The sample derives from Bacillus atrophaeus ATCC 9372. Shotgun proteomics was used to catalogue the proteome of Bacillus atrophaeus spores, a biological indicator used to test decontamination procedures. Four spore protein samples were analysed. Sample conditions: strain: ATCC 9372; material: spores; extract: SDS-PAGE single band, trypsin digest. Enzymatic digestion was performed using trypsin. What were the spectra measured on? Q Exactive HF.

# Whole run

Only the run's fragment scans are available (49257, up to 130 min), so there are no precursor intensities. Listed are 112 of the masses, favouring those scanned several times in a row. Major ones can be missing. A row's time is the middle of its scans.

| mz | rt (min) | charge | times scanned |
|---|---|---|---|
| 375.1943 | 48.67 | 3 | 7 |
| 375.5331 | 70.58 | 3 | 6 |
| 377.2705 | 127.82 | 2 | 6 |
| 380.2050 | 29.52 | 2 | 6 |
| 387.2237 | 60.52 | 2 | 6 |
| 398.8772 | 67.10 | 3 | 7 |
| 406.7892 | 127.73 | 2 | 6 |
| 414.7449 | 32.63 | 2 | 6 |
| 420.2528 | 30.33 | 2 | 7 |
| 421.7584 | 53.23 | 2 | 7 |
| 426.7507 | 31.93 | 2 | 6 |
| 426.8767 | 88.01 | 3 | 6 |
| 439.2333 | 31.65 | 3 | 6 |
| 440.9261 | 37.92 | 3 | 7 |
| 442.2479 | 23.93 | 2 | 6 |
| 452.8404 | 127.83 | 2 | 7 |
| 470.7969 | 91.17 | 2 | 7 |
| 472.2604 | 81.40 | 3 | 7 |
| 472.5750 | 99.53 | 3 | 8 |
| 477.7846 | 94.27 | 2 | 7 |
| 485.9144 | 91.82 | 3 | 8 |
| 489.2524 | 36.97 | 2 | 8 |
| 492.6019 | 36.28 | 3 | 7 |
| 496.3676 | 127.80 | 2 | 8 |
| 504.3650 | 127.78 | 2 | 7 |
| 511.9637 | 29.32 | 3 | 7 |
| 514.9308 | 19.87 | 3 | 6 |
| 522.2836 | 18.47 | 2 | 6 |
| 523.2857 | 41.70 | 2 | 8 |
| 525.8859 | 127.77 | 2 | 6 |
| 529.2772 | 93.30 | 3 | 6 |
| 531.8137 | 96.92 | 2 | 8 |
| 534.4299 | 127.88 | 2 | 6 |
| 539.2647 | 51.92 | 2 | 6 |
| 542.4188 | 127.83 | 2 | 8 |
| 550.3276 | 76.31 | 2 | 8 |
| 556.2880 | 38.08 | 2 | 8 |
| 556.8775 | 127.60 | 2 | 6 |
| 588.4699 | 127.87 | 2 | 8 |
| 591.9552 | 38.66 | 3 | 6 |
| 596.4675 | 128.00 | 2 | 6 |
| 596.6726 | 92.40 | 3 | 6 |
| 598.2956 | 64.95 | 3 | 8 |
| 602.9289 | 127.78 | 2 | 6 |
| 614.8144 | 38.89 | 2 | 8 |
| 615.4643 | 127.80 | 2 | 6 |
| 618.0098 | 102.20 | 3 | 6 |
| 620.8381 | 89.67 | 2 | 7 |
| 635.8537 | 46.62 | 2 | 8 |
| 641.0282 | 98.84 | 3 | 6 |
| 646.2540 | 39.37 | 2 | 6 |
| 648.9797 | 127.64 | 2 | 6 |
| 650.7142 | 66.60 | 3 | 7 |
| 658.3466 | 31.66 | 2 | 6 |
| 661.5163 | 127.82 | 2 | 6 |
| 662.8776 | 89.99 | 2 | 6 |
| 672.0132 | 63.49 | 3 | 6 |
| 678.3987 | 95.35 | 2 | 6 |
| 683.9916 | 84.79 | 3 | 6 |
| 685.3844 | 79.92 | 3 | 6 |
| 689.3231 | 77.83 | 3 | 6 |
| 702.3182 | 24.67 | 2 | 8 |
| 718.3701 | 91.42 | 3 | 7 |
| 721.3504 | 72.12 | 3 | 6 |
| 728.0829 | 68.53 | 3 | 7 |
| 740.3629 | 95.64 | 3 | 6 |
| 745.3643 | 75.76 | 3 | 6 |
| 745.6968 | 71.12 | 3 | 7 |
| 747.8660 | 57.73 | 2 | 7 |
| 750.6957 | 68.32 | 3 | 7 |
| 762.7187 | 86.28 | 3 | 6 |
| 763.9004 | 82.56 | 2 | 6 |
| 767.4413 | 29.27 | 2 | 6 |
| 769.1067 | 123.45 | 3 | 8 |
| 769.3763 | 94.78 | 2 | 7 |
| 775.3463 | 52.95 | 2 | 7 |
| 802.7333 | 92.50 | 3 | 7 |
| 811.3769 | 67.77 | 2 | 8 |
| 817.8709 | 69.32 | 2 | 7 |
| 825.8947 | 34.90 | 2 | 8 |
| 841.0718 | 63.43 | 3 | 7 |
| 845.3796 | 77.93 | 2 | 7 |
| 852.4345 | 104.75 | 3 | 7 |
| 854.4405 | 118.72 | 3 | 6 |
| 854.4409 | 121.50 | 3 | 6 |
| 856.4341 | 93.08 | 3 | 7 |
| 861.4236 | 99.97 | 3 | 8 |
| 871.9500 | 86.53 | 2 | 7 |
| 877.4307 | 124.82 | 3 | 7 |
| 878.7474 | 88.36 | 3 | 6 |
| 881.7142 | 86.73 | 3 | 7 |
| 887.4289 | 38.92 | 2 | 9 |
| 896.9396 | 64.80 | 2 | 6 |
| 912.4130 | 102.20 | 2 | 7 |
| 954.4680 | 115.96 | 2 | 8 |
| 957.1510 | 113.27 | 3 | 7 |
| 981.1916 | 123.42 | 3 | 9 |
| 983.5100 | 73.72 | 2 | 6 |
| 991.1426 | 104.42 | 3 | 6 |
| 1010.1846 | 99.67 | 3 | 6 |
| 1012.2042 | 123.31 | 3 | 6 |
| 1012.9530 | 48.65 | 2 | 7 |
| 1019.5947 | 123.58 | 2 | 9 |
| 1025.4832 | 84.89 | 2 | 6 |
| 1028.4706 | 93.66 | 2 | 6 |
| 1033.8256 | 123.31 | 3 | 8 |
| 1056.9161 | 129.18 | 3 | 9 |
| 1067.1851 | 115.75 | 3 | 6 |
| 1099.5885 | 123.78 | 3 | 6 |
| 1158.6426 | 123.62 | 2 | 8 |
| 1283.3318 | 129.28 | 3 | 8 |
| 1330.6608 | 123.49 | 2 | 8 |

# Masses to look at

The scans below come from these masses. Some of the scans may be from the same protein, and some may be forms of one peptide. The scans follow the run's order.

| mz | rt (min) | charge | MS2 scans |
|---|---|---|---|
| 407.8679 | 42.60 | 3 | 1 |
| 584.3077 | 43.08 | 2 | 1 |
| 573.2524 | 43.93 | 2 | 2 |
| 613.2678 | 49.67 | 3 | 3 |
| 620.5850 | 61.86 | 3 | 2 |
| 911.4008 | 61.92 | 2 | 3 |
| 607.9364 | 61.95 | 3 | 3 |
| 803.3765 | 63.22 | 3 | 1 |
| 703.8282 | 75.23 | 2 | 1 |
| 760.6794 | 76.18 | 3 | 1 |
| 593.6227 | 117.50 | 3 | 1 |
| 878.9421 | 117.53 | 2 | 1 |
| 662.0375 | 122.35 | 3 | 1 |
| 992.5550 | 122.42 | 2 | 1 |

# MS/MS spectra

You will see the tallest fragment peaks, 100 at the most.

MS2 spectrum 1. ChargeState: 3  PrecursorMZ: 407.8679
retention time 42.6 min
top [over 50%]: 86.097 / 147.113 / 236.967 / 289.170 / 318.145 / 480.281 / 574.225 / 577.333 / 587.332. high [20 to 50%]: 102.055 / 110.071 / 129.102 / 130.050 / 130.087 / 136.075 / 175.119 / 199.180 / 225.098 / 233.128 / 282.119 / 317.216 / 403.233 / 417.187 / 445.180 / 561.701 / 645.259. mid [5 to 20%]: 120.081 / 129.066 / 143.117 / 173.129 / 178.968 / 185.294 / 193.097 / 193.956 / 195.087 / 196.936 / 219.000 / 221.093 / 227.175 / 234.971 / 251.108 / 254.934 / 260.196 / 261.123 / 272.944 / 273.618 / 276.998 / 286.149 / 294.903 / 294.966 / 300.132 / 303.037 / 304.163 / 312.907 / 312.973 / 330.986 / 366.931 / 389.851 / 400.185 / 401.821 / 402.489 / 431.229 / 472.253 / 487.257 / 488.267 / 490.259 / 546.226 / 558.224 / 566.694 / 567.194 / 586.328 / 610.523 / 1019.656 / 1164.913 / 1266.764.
Marked peaks: 86.10 is imm L/I; 102.06 is imm E; 110.07 is imm H; 129.10 is y1-H2O; 130.09 is y1-NH3; 136.08 is imm Y; 147.11 is y1; 193.10 is internal GY-CO; 195.09 is internal HG; 221.09 is internal GY; 225.10 is b2; 233.13 is internal PY-CO; 260.20 is y2; 261.12 is internal PY; 282.12 is b3; 289.17 is y5^2; 317.22 is y3; 318.15 is internal PYG; 417.19 is a4; 431.23 is internal PYGI; 445.18 is b4; 480.28 is y4; 546.23 is a5; 574.23 is b5; 577.33 is y5; 645.26 is b6
Best match: SHGYEAPYGIK
Conf.: 99%

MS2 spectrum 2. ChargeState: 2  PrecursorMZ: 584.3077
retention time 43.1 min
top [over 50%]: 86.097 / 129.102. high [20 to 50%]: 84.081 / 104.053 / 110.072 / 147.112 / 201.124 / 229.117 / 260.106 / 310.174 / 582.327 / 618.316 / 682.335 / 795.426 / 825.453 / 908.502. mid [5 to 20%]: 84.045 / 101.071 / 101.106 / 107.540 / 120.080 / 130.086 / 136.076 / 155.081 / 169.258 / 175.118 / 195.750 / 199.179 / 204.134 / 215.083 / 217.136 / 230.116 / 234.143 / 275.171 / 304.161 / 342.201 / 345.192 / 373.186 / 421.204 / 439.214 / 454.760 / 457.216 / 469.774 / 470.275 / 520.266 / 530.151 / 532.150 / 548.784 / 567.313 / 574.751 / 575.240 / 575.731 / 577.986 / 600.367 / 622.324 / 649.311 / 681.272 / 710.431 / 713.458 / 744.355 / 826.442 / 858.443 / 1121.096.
Marked peaks: 84.05 is imm E-H2O; 84.08 is imm K-NH3; 86.10 is imm L/I; 101.07 is a2; 101.11 is imm K; 104.05 is imm M; 129.10 is y1-H2O; 130.09 is y1-NH3; 136.08 is imm Y; 147.11 is y1; 201.12 is internal ID-CO; 229.12 is internal ID; 260.11 is b3; 310.17 is y2; 342.20 is internal IID; 345.19 is a4; 373.19 is b4; 421.20 is y3-H2O; 439.21 is y3; 454.76 is y7^2; 520.27 is y8^2; 548.78 is y9^2; 567.31 is y4; 682.34 is y5; 795.43 is y6; 858.44 is b8; 908.50 is y7
Best match: AGMIIDKEYK
Conf.: 99%

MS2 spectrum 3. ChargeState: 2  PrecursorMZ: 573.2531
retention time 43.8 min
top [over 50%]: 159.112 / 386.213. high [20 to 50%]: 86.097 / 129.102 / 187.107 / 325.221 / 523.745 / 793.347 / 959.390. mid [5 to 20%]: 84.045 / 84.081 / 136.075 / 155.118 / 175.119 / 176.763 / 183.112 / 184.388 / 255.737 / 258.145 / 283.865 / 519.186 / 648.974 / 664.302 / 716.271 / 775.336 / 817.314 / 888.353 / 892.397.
Marked peaks: 84.08 is imm K-NH3; 129.10 is y1-H2O; 136.08 is imm Y; 159.11 is a2; 187.11 is b2; 258.15 is b3; 716.27 is y5; 817.31 is y6; 888.35 is y7; 959.39 is y8
Best match: SVAATC[Carbamidomethyl]DYMK
Conf.: 90%

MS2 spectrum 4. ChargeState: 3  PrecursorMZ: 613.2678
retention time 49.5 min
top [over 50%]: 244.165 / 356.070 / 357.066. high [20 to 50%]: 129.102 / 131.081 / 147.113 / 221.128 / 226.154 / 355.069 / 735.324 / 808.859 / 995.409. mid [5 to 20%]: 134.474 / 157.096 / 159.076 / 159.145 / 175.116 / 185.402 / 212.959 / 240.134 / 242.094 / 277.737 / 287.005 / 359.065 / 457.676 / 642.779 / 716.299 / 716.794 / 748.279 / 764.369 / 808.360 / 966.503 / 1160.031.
Marked peaks: 129.10 is y1-H2O; 131.08 is a2; 147.11 is y1; 159.08 is b2; 226.15 is y2-H2O; 244.17 is y2; 642.78 is y10^2; 716.30 is y11^2; 716.79 is y11^2 M+1; 748.28 is b12^2; 764.37 is y6
Best match: GTFTM[Oxidation]HMDHYEEVPK
Conf.: 90%
Other possibilities: GTFTMHM[Oxidation]DHYEEVPK, 10%

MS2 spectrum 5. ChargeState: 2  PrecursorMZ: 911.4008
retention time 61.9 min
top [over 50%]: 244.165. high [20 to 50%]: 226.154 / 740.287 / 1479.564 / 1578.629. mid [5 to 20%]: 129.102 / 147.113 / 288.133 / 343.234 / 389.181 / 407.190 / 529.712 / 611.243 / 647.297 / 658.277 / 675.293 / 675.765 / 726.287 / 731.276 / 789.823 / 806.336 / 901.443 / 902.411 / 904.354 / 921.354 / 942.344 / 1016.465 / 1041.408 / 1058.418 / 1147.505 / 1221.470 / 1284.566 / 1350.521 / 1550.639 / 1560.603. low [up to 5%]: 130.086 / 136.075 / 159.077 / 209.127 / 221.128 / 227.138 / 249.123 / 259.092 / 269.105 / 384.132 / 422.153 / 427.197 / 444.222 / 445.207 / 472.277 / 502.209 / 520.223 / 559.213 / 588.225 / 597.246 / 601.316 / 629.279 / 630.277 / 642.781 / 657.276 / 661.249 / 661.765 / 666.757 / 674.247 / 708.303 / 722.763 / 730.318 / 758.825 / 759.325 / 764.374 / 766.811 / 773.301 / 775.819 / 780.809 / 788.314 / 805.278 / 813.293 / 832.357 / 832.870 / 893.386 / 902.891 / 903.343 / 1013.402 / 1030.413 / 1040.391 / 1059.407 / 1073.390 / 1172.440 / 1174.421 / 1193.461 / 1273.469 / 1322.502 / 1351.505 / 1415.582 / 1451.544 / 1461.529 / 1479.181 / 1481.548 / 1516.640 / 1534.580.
Compared with scan 4, the neutral mass is about 15.99 Da lighter. Shared peaks include scan 4's b2, y1, y2, y6 and y10^2. Moved by the same mass, divided by the ion's charge: scan 4's b12^2 to 740.29, y11^2 to 708.30.
Marked peaks: 129.10 is y1-H2O; 130.09 is y1-NH3; 136.08 is imm Y; 147.11 is y1; 159.08 is b2; 221.13 is internal TF-CO; 226.15 is y2-H2O; 227.14 is y2-NH3; 244.17 is y2; 249.12 is internal TF; 259.09 is internal EE; 269.11 is internal MH; 288.13 is b3-H2O; 343.23 is y3; 384.13 is internal HMD; 389.18 is b4-H2O; 407.19 is b4; 422.15 is internal YEE; 472.28 is y4; 520.22 is b5-H2O; 529.71 is b9^2; 559.21 is internal HYEE; 601.32 is y5; 611.24 is b10^2; 642.78 is y10^2; 647.30 is a6; 657.28 is b6-H2O; 666.76 is b11-H2O^2; 675.29 is b6; 675.77 is b11^2; 708.30 is y11^2; 731.28 is b12-H2O^2; 740.29 is b12^2; 758.83 is y12^2; 759.33 is y12^2 M+1; 764.37 is y6; 780.81 is b13-H2O^2; 788.31 is b7-H2O; 789.82 is b13^2; 806.34 is b7; 832.36 is y13^2; 901.44 is y7; 902.41 is p-H2O^2; 902.89 is p-NH3^2; 903.34 is b8-H2O; 921.35 is b8; 1016.47 is y8; 1040.39 is b9-H2O; 1058.42 is b9; 1147.51 is y9; 1221.47 is b10; 1284.57 is y10; 1350.52 is b11; 1415.58 is y11; 1461.53 is b12-H2O; 1479.56 is b12; 1516.64 is y12; 1550.64 is a13; 1560.60 is b13-H2O; 1578.63 is b13
Best match: GTFTMHMDHYEEVPK
Conf.: 99%

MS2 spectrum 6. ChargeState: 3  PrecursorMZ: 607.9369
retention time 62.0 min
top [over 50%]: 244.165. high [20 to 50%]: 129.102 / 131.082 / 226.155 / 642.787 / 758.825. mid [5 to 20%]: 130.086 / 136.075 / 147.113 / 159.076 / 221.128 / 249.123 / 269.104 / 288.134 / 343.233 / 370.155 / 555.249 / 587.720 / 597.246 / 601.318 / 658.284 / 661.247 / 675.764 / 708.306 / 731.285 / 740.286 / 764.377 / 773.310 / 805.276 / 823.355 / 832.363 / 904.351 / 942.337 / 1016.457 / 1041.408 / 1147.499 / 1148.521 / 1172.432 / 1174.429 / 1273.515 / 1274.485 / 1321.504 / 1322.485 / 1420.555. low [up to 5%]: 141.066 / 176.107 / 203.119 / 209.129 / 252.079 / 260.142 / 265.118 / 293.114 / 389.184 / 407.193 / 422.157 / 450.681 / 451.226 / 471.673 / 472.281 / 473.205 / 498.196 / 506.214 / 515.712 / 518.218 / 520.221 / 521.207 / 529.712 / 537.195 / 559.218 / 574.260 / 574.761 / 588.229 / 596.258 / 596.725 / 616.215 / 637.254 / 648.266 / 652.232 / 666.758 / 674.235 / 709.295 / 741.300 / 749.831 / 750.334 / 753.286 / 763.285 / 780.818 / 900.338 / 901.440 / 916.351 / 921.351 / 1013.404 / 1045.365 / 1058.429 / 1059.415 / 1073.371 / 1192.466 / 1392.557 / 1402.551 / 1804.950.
The same neutral mass as scan 5, at another charge and at about the same time. The peaks in common include scan 5's y6, y7, y8, y9, y10^2, y11^2, y12^2 and y13^2.
Marked peaks: 129.10 is y1-H2O; 130.09 is y1-NH3; 131.08 is a2; 136.08 is imm Y; 141.07 is b2-H2O; 147.11 is y1; 159.08 is b2; 221.13 is internal TF-CO; 226.16 is y2-H2O; 244.17 is y2; 249.12 is internal TF; 265.12 is internal YE-CO; 269.10 is internal MH; 288.13 is b3-H2O; 293.11 is internal YE; 343.23 is y3; 370.16 is internal TMH; 389.18 is b4-H2O; 407.19 is b4; 422.16 is internal YEE; 451.23 is y7^2; 472.28 is y4; 520.22 is b5-H2O; 529.71 is b9^2; 555.25 is y13^3; 574.26 is y9^2; 601.32 is y5; 642.79 is y10^2; 666.76 is b11-H2O^2; 675.76 is b11^2; 708.31 is y11^2; 731.29 is b12-H2O^2; 740.29 is b12^2; 749.83 is y12-H2O^2; 750.33 is y12-H2O^2 M+1; 758.83 is y12^2; 764.38 is y6; 780.82 is b13-H2O^2; 823.36 is y13-H2O^2; 832.36 is y13^2; 901.44 is y7; 921.35 is b8; 1016.46 is y8; 1147.50 is y9
Best match: GTFTMHMDHYEEVPK
Conf.: 99%

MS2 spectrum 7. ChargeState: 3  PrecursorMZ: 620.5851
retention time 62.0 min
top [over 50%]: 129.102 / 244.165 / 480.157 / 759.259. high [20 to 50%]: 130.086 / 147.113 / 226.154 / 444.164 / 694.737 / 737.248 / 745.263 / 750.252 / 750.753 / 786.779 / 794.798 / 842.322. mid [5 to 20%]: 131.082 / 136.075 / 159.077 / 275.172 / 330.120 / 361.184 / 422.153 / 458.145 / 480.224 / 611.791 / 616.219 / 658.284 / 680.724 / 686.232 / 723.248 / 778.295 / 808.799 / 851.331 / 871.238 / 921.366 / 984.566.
Marked peaks: 129.10 is y1-H2O; 130.09 is y1-NH3; 131.08 is a2; 136.08 is imm Y; 147.11 is y1; 159.08 is b2; 226.15 is y2-H2O; 244.17 is y2; 422.15 is internal YEE; 480.16 is b8^2; 694.74 is b11^2; 750.25 is b12-H2O^2; 750.75 is b12-H2O^2 M+1; 759.26 is b12^2; 808.80 is b13^2; 842.32 is y13-H2O^2; 851.33 is y13^2
Best match: GTFTMHMDHYEEVPK plus a calcium ion in place of two protons (+37.947 Da), site not determined
Conf.: 40%
Other possibilities: other, 60%

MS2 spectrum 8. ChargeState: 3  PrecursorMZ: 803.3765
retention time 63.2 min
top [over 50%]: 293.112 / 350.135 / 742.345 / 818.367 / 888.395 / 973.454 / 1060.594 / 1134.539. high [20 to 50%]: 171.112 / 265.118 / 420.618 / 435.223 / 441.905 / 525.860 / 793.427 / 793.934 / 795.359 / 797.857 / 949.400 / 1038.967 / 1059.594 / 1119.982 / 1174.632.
Marked peaks: 171.11 is b2; 350.14 is internal YEG; 742.35 is y13^2; 797.86 is y14-H2O^2; 888.40 is y15^2; 973.45 is y17^2; 1134.54 is y10
Best match: AVYEGIYEPDHPQADESGFRK
Conf.: 90%

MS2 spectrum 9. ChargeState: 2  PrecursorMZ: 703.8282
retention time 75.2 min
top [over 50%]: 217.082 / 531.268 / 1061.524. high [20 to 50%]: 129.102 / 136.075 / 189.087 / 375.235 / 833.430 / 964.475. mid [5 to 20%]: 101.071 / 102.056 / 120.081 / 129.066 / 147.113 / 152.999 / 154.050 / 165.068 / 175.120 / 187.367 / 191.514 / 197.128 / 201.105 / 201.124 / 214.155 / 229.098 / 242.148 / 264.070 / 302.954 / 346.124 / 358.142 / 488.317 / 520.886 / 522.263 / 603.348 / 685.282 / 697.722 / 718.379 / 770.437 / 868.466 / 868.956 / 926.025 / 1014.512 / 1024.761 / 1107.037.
Marked peaks: 102.06 is imm E; 175.12 is y1; 189.09 is a2; 201.11 is internal PM-CO; 201.12 is internal IS; 217.08 is b2; 229.10 is internal PM; 346.12 is b3; 358.14 is internal EPM; 375.24 is y3; 488.32 is y4; 522.26 is y9-H2O^2; 531.27 is y9^2; 603.35 is y5; 833.43 is y7; 964.48 is y8; 1061.52 is y9
Best match: SEEPMETDISLR
Conf.: 99%

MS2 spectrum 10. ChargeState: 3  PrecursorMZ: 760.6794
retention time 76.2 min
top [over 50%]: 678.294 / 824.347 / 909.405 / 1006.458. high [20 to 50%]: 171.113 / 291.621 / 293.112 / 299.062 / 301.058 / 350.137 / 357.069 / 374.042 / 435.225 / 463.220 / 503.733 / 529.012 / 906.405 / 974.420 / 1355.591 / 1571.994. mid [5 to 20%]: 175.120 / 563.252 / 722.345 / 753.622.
Compared with scan 8, the neutral mass is about 128.09 Da lighter. Shared peaks include scan 8's b2. Moved by the same mass, divided by the ion's charge: scan 8's y10 to 1006.46 (y9 here), y13^2 to 678.29 (y12^2 here), y15^2 to 824.35 (y14^2 here).
Marked peaks: 171.11 is b2; 175.12 is y1; 293.11 is internal YE; 350.14 is internal YEG; 435.23 is a4; 463.22 is b4; 503.73 is y9^2; 563.25 is y10-H2O^2; 678.29 is y12^2; 824.35 is y14^2; 909.41 is y8; 1006.46 is y9; 1355.59 is y12
Best match: AVYEGIYEPDHPQADESGFR
Conf.: 90%

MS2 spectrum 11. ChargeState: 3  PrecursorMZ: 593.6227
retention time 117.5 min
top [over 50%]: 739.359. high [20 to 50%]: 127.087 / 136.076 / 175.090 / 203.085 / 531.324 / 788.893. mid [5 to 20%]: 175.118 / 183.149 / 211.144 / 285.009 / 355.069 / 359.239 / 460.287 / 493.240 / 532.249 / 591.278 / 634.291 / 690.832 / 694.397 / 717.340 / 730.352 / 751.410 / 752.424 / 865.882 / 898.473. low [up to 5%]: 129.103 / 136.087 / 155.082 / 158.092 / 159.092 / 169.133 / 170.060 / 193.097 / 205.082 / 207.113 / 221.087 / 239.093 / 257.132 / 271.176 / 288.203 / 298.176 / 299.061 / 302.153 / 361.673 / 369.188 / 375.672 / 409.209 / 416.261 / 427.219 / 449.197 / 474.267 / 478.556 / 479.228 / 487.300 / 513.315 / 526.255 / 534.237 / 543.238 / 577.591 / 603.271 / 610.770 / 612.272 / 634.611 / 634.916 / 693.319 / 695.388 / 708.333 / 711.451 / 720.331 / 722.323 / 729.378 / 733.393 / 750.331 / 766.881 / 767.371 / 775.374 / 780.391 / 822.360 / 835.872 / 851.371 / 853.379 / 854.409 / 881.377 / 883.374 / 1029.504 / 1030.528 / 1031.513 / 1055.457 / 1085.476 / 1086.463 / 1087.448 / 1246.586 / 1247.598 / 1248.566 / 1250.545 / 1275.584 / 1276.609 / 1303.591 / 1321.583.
Marked peaks: 136.08 is imm Y; 158.09 is y1-NH3; 175.09 is a2; 175.12 is y1; 183.15 is internal PL-CO; 203.09 is b2; 211.14 is internal PL; 271.18 is y2-NH3; 288.20 is y2; 298.18 is internal PLS; 302.15 is b3; 359.24 is y3; 449.20 is internal PLSE[Cation:Na]; 460.29 is y4; 493.24 is y13^3; 513.32 is y5-H2O; 531.32 is y5; 634.29 is y11^2; 690.83 is y12^2; 730.35 is y13-H2O^2; 733.39 is y7-H2O; 739.36 is y13^2; 751.41 is y7; 788.89 is y14^2; 854.41 is y15^2; 898.47 is y8; 1085.48 is b10; 1250.55 is y11-NH3
Best match: AMVPLSEMFGYATALR with a sodium ion in place of a proton (+21.982 Da) (unlocalised)
Conf.: 90%

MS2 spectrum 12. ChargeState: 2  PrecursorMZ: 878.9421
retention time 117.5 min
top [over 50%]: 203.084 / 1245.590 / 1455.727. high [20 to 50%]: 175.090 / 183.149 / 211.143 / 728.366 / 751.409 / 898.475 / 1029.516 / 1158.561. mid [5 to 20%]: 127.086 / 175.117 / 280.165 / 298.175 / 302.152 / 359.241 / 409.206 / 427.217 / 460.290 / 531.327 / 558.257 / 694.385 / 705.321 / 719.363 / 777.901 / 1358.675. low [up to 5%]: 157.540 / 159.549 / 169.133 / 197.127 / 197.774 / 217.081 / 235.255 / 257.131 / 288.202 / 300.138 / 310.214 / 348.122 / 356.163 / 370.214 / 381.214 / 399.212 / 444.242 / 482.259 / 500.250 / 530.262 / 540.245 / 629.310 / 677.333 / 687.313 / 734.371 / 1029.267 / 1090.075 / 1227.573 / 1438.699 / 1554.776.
Against scan 11, the neutral mass is about 21.98 Da lighter. The peaks in common include that scan's b3, y1, y2, y3, y4, y5, y7 and y8. Moved by the same mass, divided by the ion's charge: that scan's y14^2 to 777.90.
Marked peaks: 169.13 is internal VP-CO; 175.09 is a2; 175.12 is y1; 183.15 is internal PL-CO; 197.13 is internal VP; 203.08 is b2; 211.14 is internal PL; 217.08 is internal SE; 280.17 is internal PLS-H2O; 288.20 is y2; 298.18 is internal PLS; 302.15 is b3; 310.21 is internal VPL; 348.12 is internal SEM; 359.24 is y3; 427.22 is internal PLSE; 460.29 is y4; 531.33 is y5; 558.26 is internal PLSEM; 694.39 is y6; 705.32 is internal PLSEMF; 719.36 is y13-H2O^2; 728.37 is b7; 751.41 is y7; 777.90 is y14^2; 898.48 is y8; 1029.52 is y9; 1158.56 is y10; 1227.57 is y11-H2O; 1245.59 is y11; 1358.68 is y12; 1438.70 is y13-NH3; 1455.73 is y13
Best match: AMVPLSEMFGYATALR
Conf.: 99%

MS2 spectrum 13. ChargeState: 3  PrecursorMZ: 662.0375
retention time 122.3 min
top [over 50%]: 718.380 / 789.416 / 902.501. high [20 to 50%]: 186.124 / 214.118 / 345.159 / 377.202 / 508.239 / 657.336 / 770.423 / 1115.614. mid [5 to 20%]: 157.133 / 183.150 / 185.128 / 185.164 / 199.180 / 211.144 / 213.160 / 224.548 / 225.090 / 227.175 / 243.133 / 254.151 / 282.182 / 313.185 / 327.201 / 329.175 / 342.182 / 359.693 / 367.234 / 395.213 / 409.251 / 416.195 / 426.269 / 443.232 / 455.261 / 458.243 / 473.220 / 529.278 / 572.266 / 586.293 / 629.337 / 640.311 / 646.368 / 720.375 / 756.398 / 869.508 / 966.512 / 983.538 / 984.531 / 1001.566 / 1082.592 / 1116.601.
Marked peaks: 157.13 is a2; 183.15 is internal PI-CO; 185.13 is b2; 185.16 is internal LV-CO; 186.12 is internal VN-CO; 211.14 is internal PI; 213.16 is internal LV; 214.12 is internal VN; 282.18 is internal IAP; 313.19 is internal LAQ; 327.20 is internal LVN; 342.18 is internal PIM; 345.16 is b3; 359.69 is y6^2; 377.20 is y3; 395.21 is y7^2; 416.20 is internal AC[Carbamidomethyl]LA; 426.27 is internal LAQL; 443.23 is internal PIMT; 455.26 is internal QLVN; 458.24 is b4; 473.22 is internal C[Carbamidomethyl]LAQ; 508.24 is y4; 529.28 is b5; 640.31 is b6-NH3; 657.34 is b6; 718.38 is y6; 770.42 is b7; 789.42 is y7; 902.50 is y8; 966.51 is b9-NH3; 983.54 is b9; 1001.57 is y9; 1082.59 is b10; 1115.61 is y10
Best match: IAC[Carbamidomethyl]LAQLVNVIAPIMTEK
Conf.: 99%

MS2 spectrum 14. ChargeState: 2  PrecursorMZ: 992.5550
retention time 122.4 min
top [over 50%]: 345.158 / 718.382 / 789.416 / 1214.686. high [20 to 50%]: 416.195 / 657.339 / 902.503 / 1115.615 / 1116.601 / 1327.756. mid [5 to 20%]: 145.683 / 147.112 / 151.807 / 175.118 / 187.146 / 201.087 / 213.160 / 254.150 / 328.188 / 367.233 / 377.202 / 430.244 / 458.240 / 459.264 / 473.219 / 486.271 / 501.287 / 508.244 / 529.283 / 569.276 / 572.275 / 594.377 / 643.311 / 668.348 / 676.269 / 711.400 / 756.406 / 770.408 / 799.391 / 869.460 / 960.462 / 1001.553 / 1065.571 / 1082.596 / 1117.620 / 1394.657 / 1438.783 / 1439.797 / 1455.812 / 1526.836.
Same neutral mass as scan 13, in a different charge state and at about the same time. Recurring here: scan 13's b10, y3, y4, y6, y7, y8, y9 and y10.
Marked peaks: 147.11 is y1; 213.16 is internal LV; 345.16 is b3; 377.20 is y3; 416.20 is internal AC[Carbamidomethyl]LA; 430.24 is a4; 458.24 is b4; 473.22 is internal C[Carbamidomethyl]LAQ; 501.29 is y9^2; 508.24 is y4; 529.28 is b5; 572.28 is internal PIMTE; 657.34 is b6; 718.38 is y6; 770.41 is b7; 789.42 is y7; 902.50 is y8; 1001.55 is y9; 1065.57 is b10-NH3; 1082.60 is b10; 1115.62 is y10; 1214.69 is y11; 1327.76 is y12; 1438.78 is y13-NH3; 1439.80 is y13-NH3 M+1; 1455.81 is y13; 1526.84 is y14
Best match: IAC[Carbamidomethyl]LAQLVNVIAPIMTEK
Conf.: 99%

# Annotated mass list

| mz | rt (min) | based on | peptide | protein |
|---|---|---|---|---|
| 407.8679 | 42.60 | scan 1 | SHGYEAPYGIK | non-reducing end alpha-L-arabinofuranosidase (A0ABN3ZCB6) |
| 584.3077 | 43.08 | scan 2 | AGMIIDKEYK | non-reducing end alpha-L-arabinofuranosidase (A0ABN3ZCB6) |
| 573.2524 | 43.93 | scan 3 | SVAATC[Carbamidomethyl]DYMK | non-reducing end alpha-L-arabinofuranosidase (A0ABN3ZCB6) |
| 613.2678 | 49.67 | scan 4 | GTFTM[Oxidation]HMDHYEEVPK (site uncertain) | fusA |
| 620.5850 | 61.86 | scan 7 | GTFTMHMDHYEEVPK plus a calcium ion in place of two protons (+37.947 Da), site not determined (only a guess) | fusA, if the peptide is right |
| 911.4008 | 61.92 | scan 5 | GTFTMHMDHYEEVPK | fusA |
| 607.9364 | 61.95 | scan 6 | GTFTMHMDHYEEVPK | fusA |
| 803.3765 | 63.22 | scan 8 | AVYEGIYEPDHPQADESGFRK | non-reducing end alpha-L-arabinofuranosidase (A0ABN3ZCB6) |
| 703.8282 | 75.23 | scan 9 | SEEPMETDISLR | non-reducing end alpha-L-arabinofuranosidase (A0ABN3ZCB6) |
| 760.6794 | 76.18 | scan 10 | AVYEGIYEPDHPQADESGFR | non-reducing end alpha-L-arabinofuranosidase (A0ABN3ZCB6) |
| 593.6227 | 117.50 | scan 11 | AMVPLSEMFGYATALR with a sodium ion in place of a proton (+21.982 Da); the site is not settled | fusA |
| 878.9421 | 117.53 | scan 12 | AMVPLSEMFGYATALR | fusA |
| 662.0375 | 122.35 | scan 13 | IAC[Carbamidomethyl]LAQLVNVIAPIMTEK | non-reducing end alpha-L-arabinofuranosidase (A0ABN3ZCB6) |
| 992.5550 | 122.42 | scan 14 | IAC[Carbamidomethyl]LAQLVNVIAPIMTEK | non-reducing end alpha-L-arabinofuranosidase (A0ABN3ZCB6) |

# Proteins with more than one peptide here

- Scans 1, 2, 3, 8, 9, 10, 13 and 14: 7 peptides of non-reducing end alpha-L-arabinofuranosidase (BATR1942_12120, A0ABN3ZCB6). These scans cover residues 4-13, 32-52, 156-166, 268-277, 344-361 and 427-438 of its 498 residues.
- Scans 4, 5, 6, 11 and 12: 2 peptides of Elongation factor G (fusA, A0ABN3ZF15). These scans cover residues 643-658 and 665-679 of its 692 residues. Scan 7 may belong here too.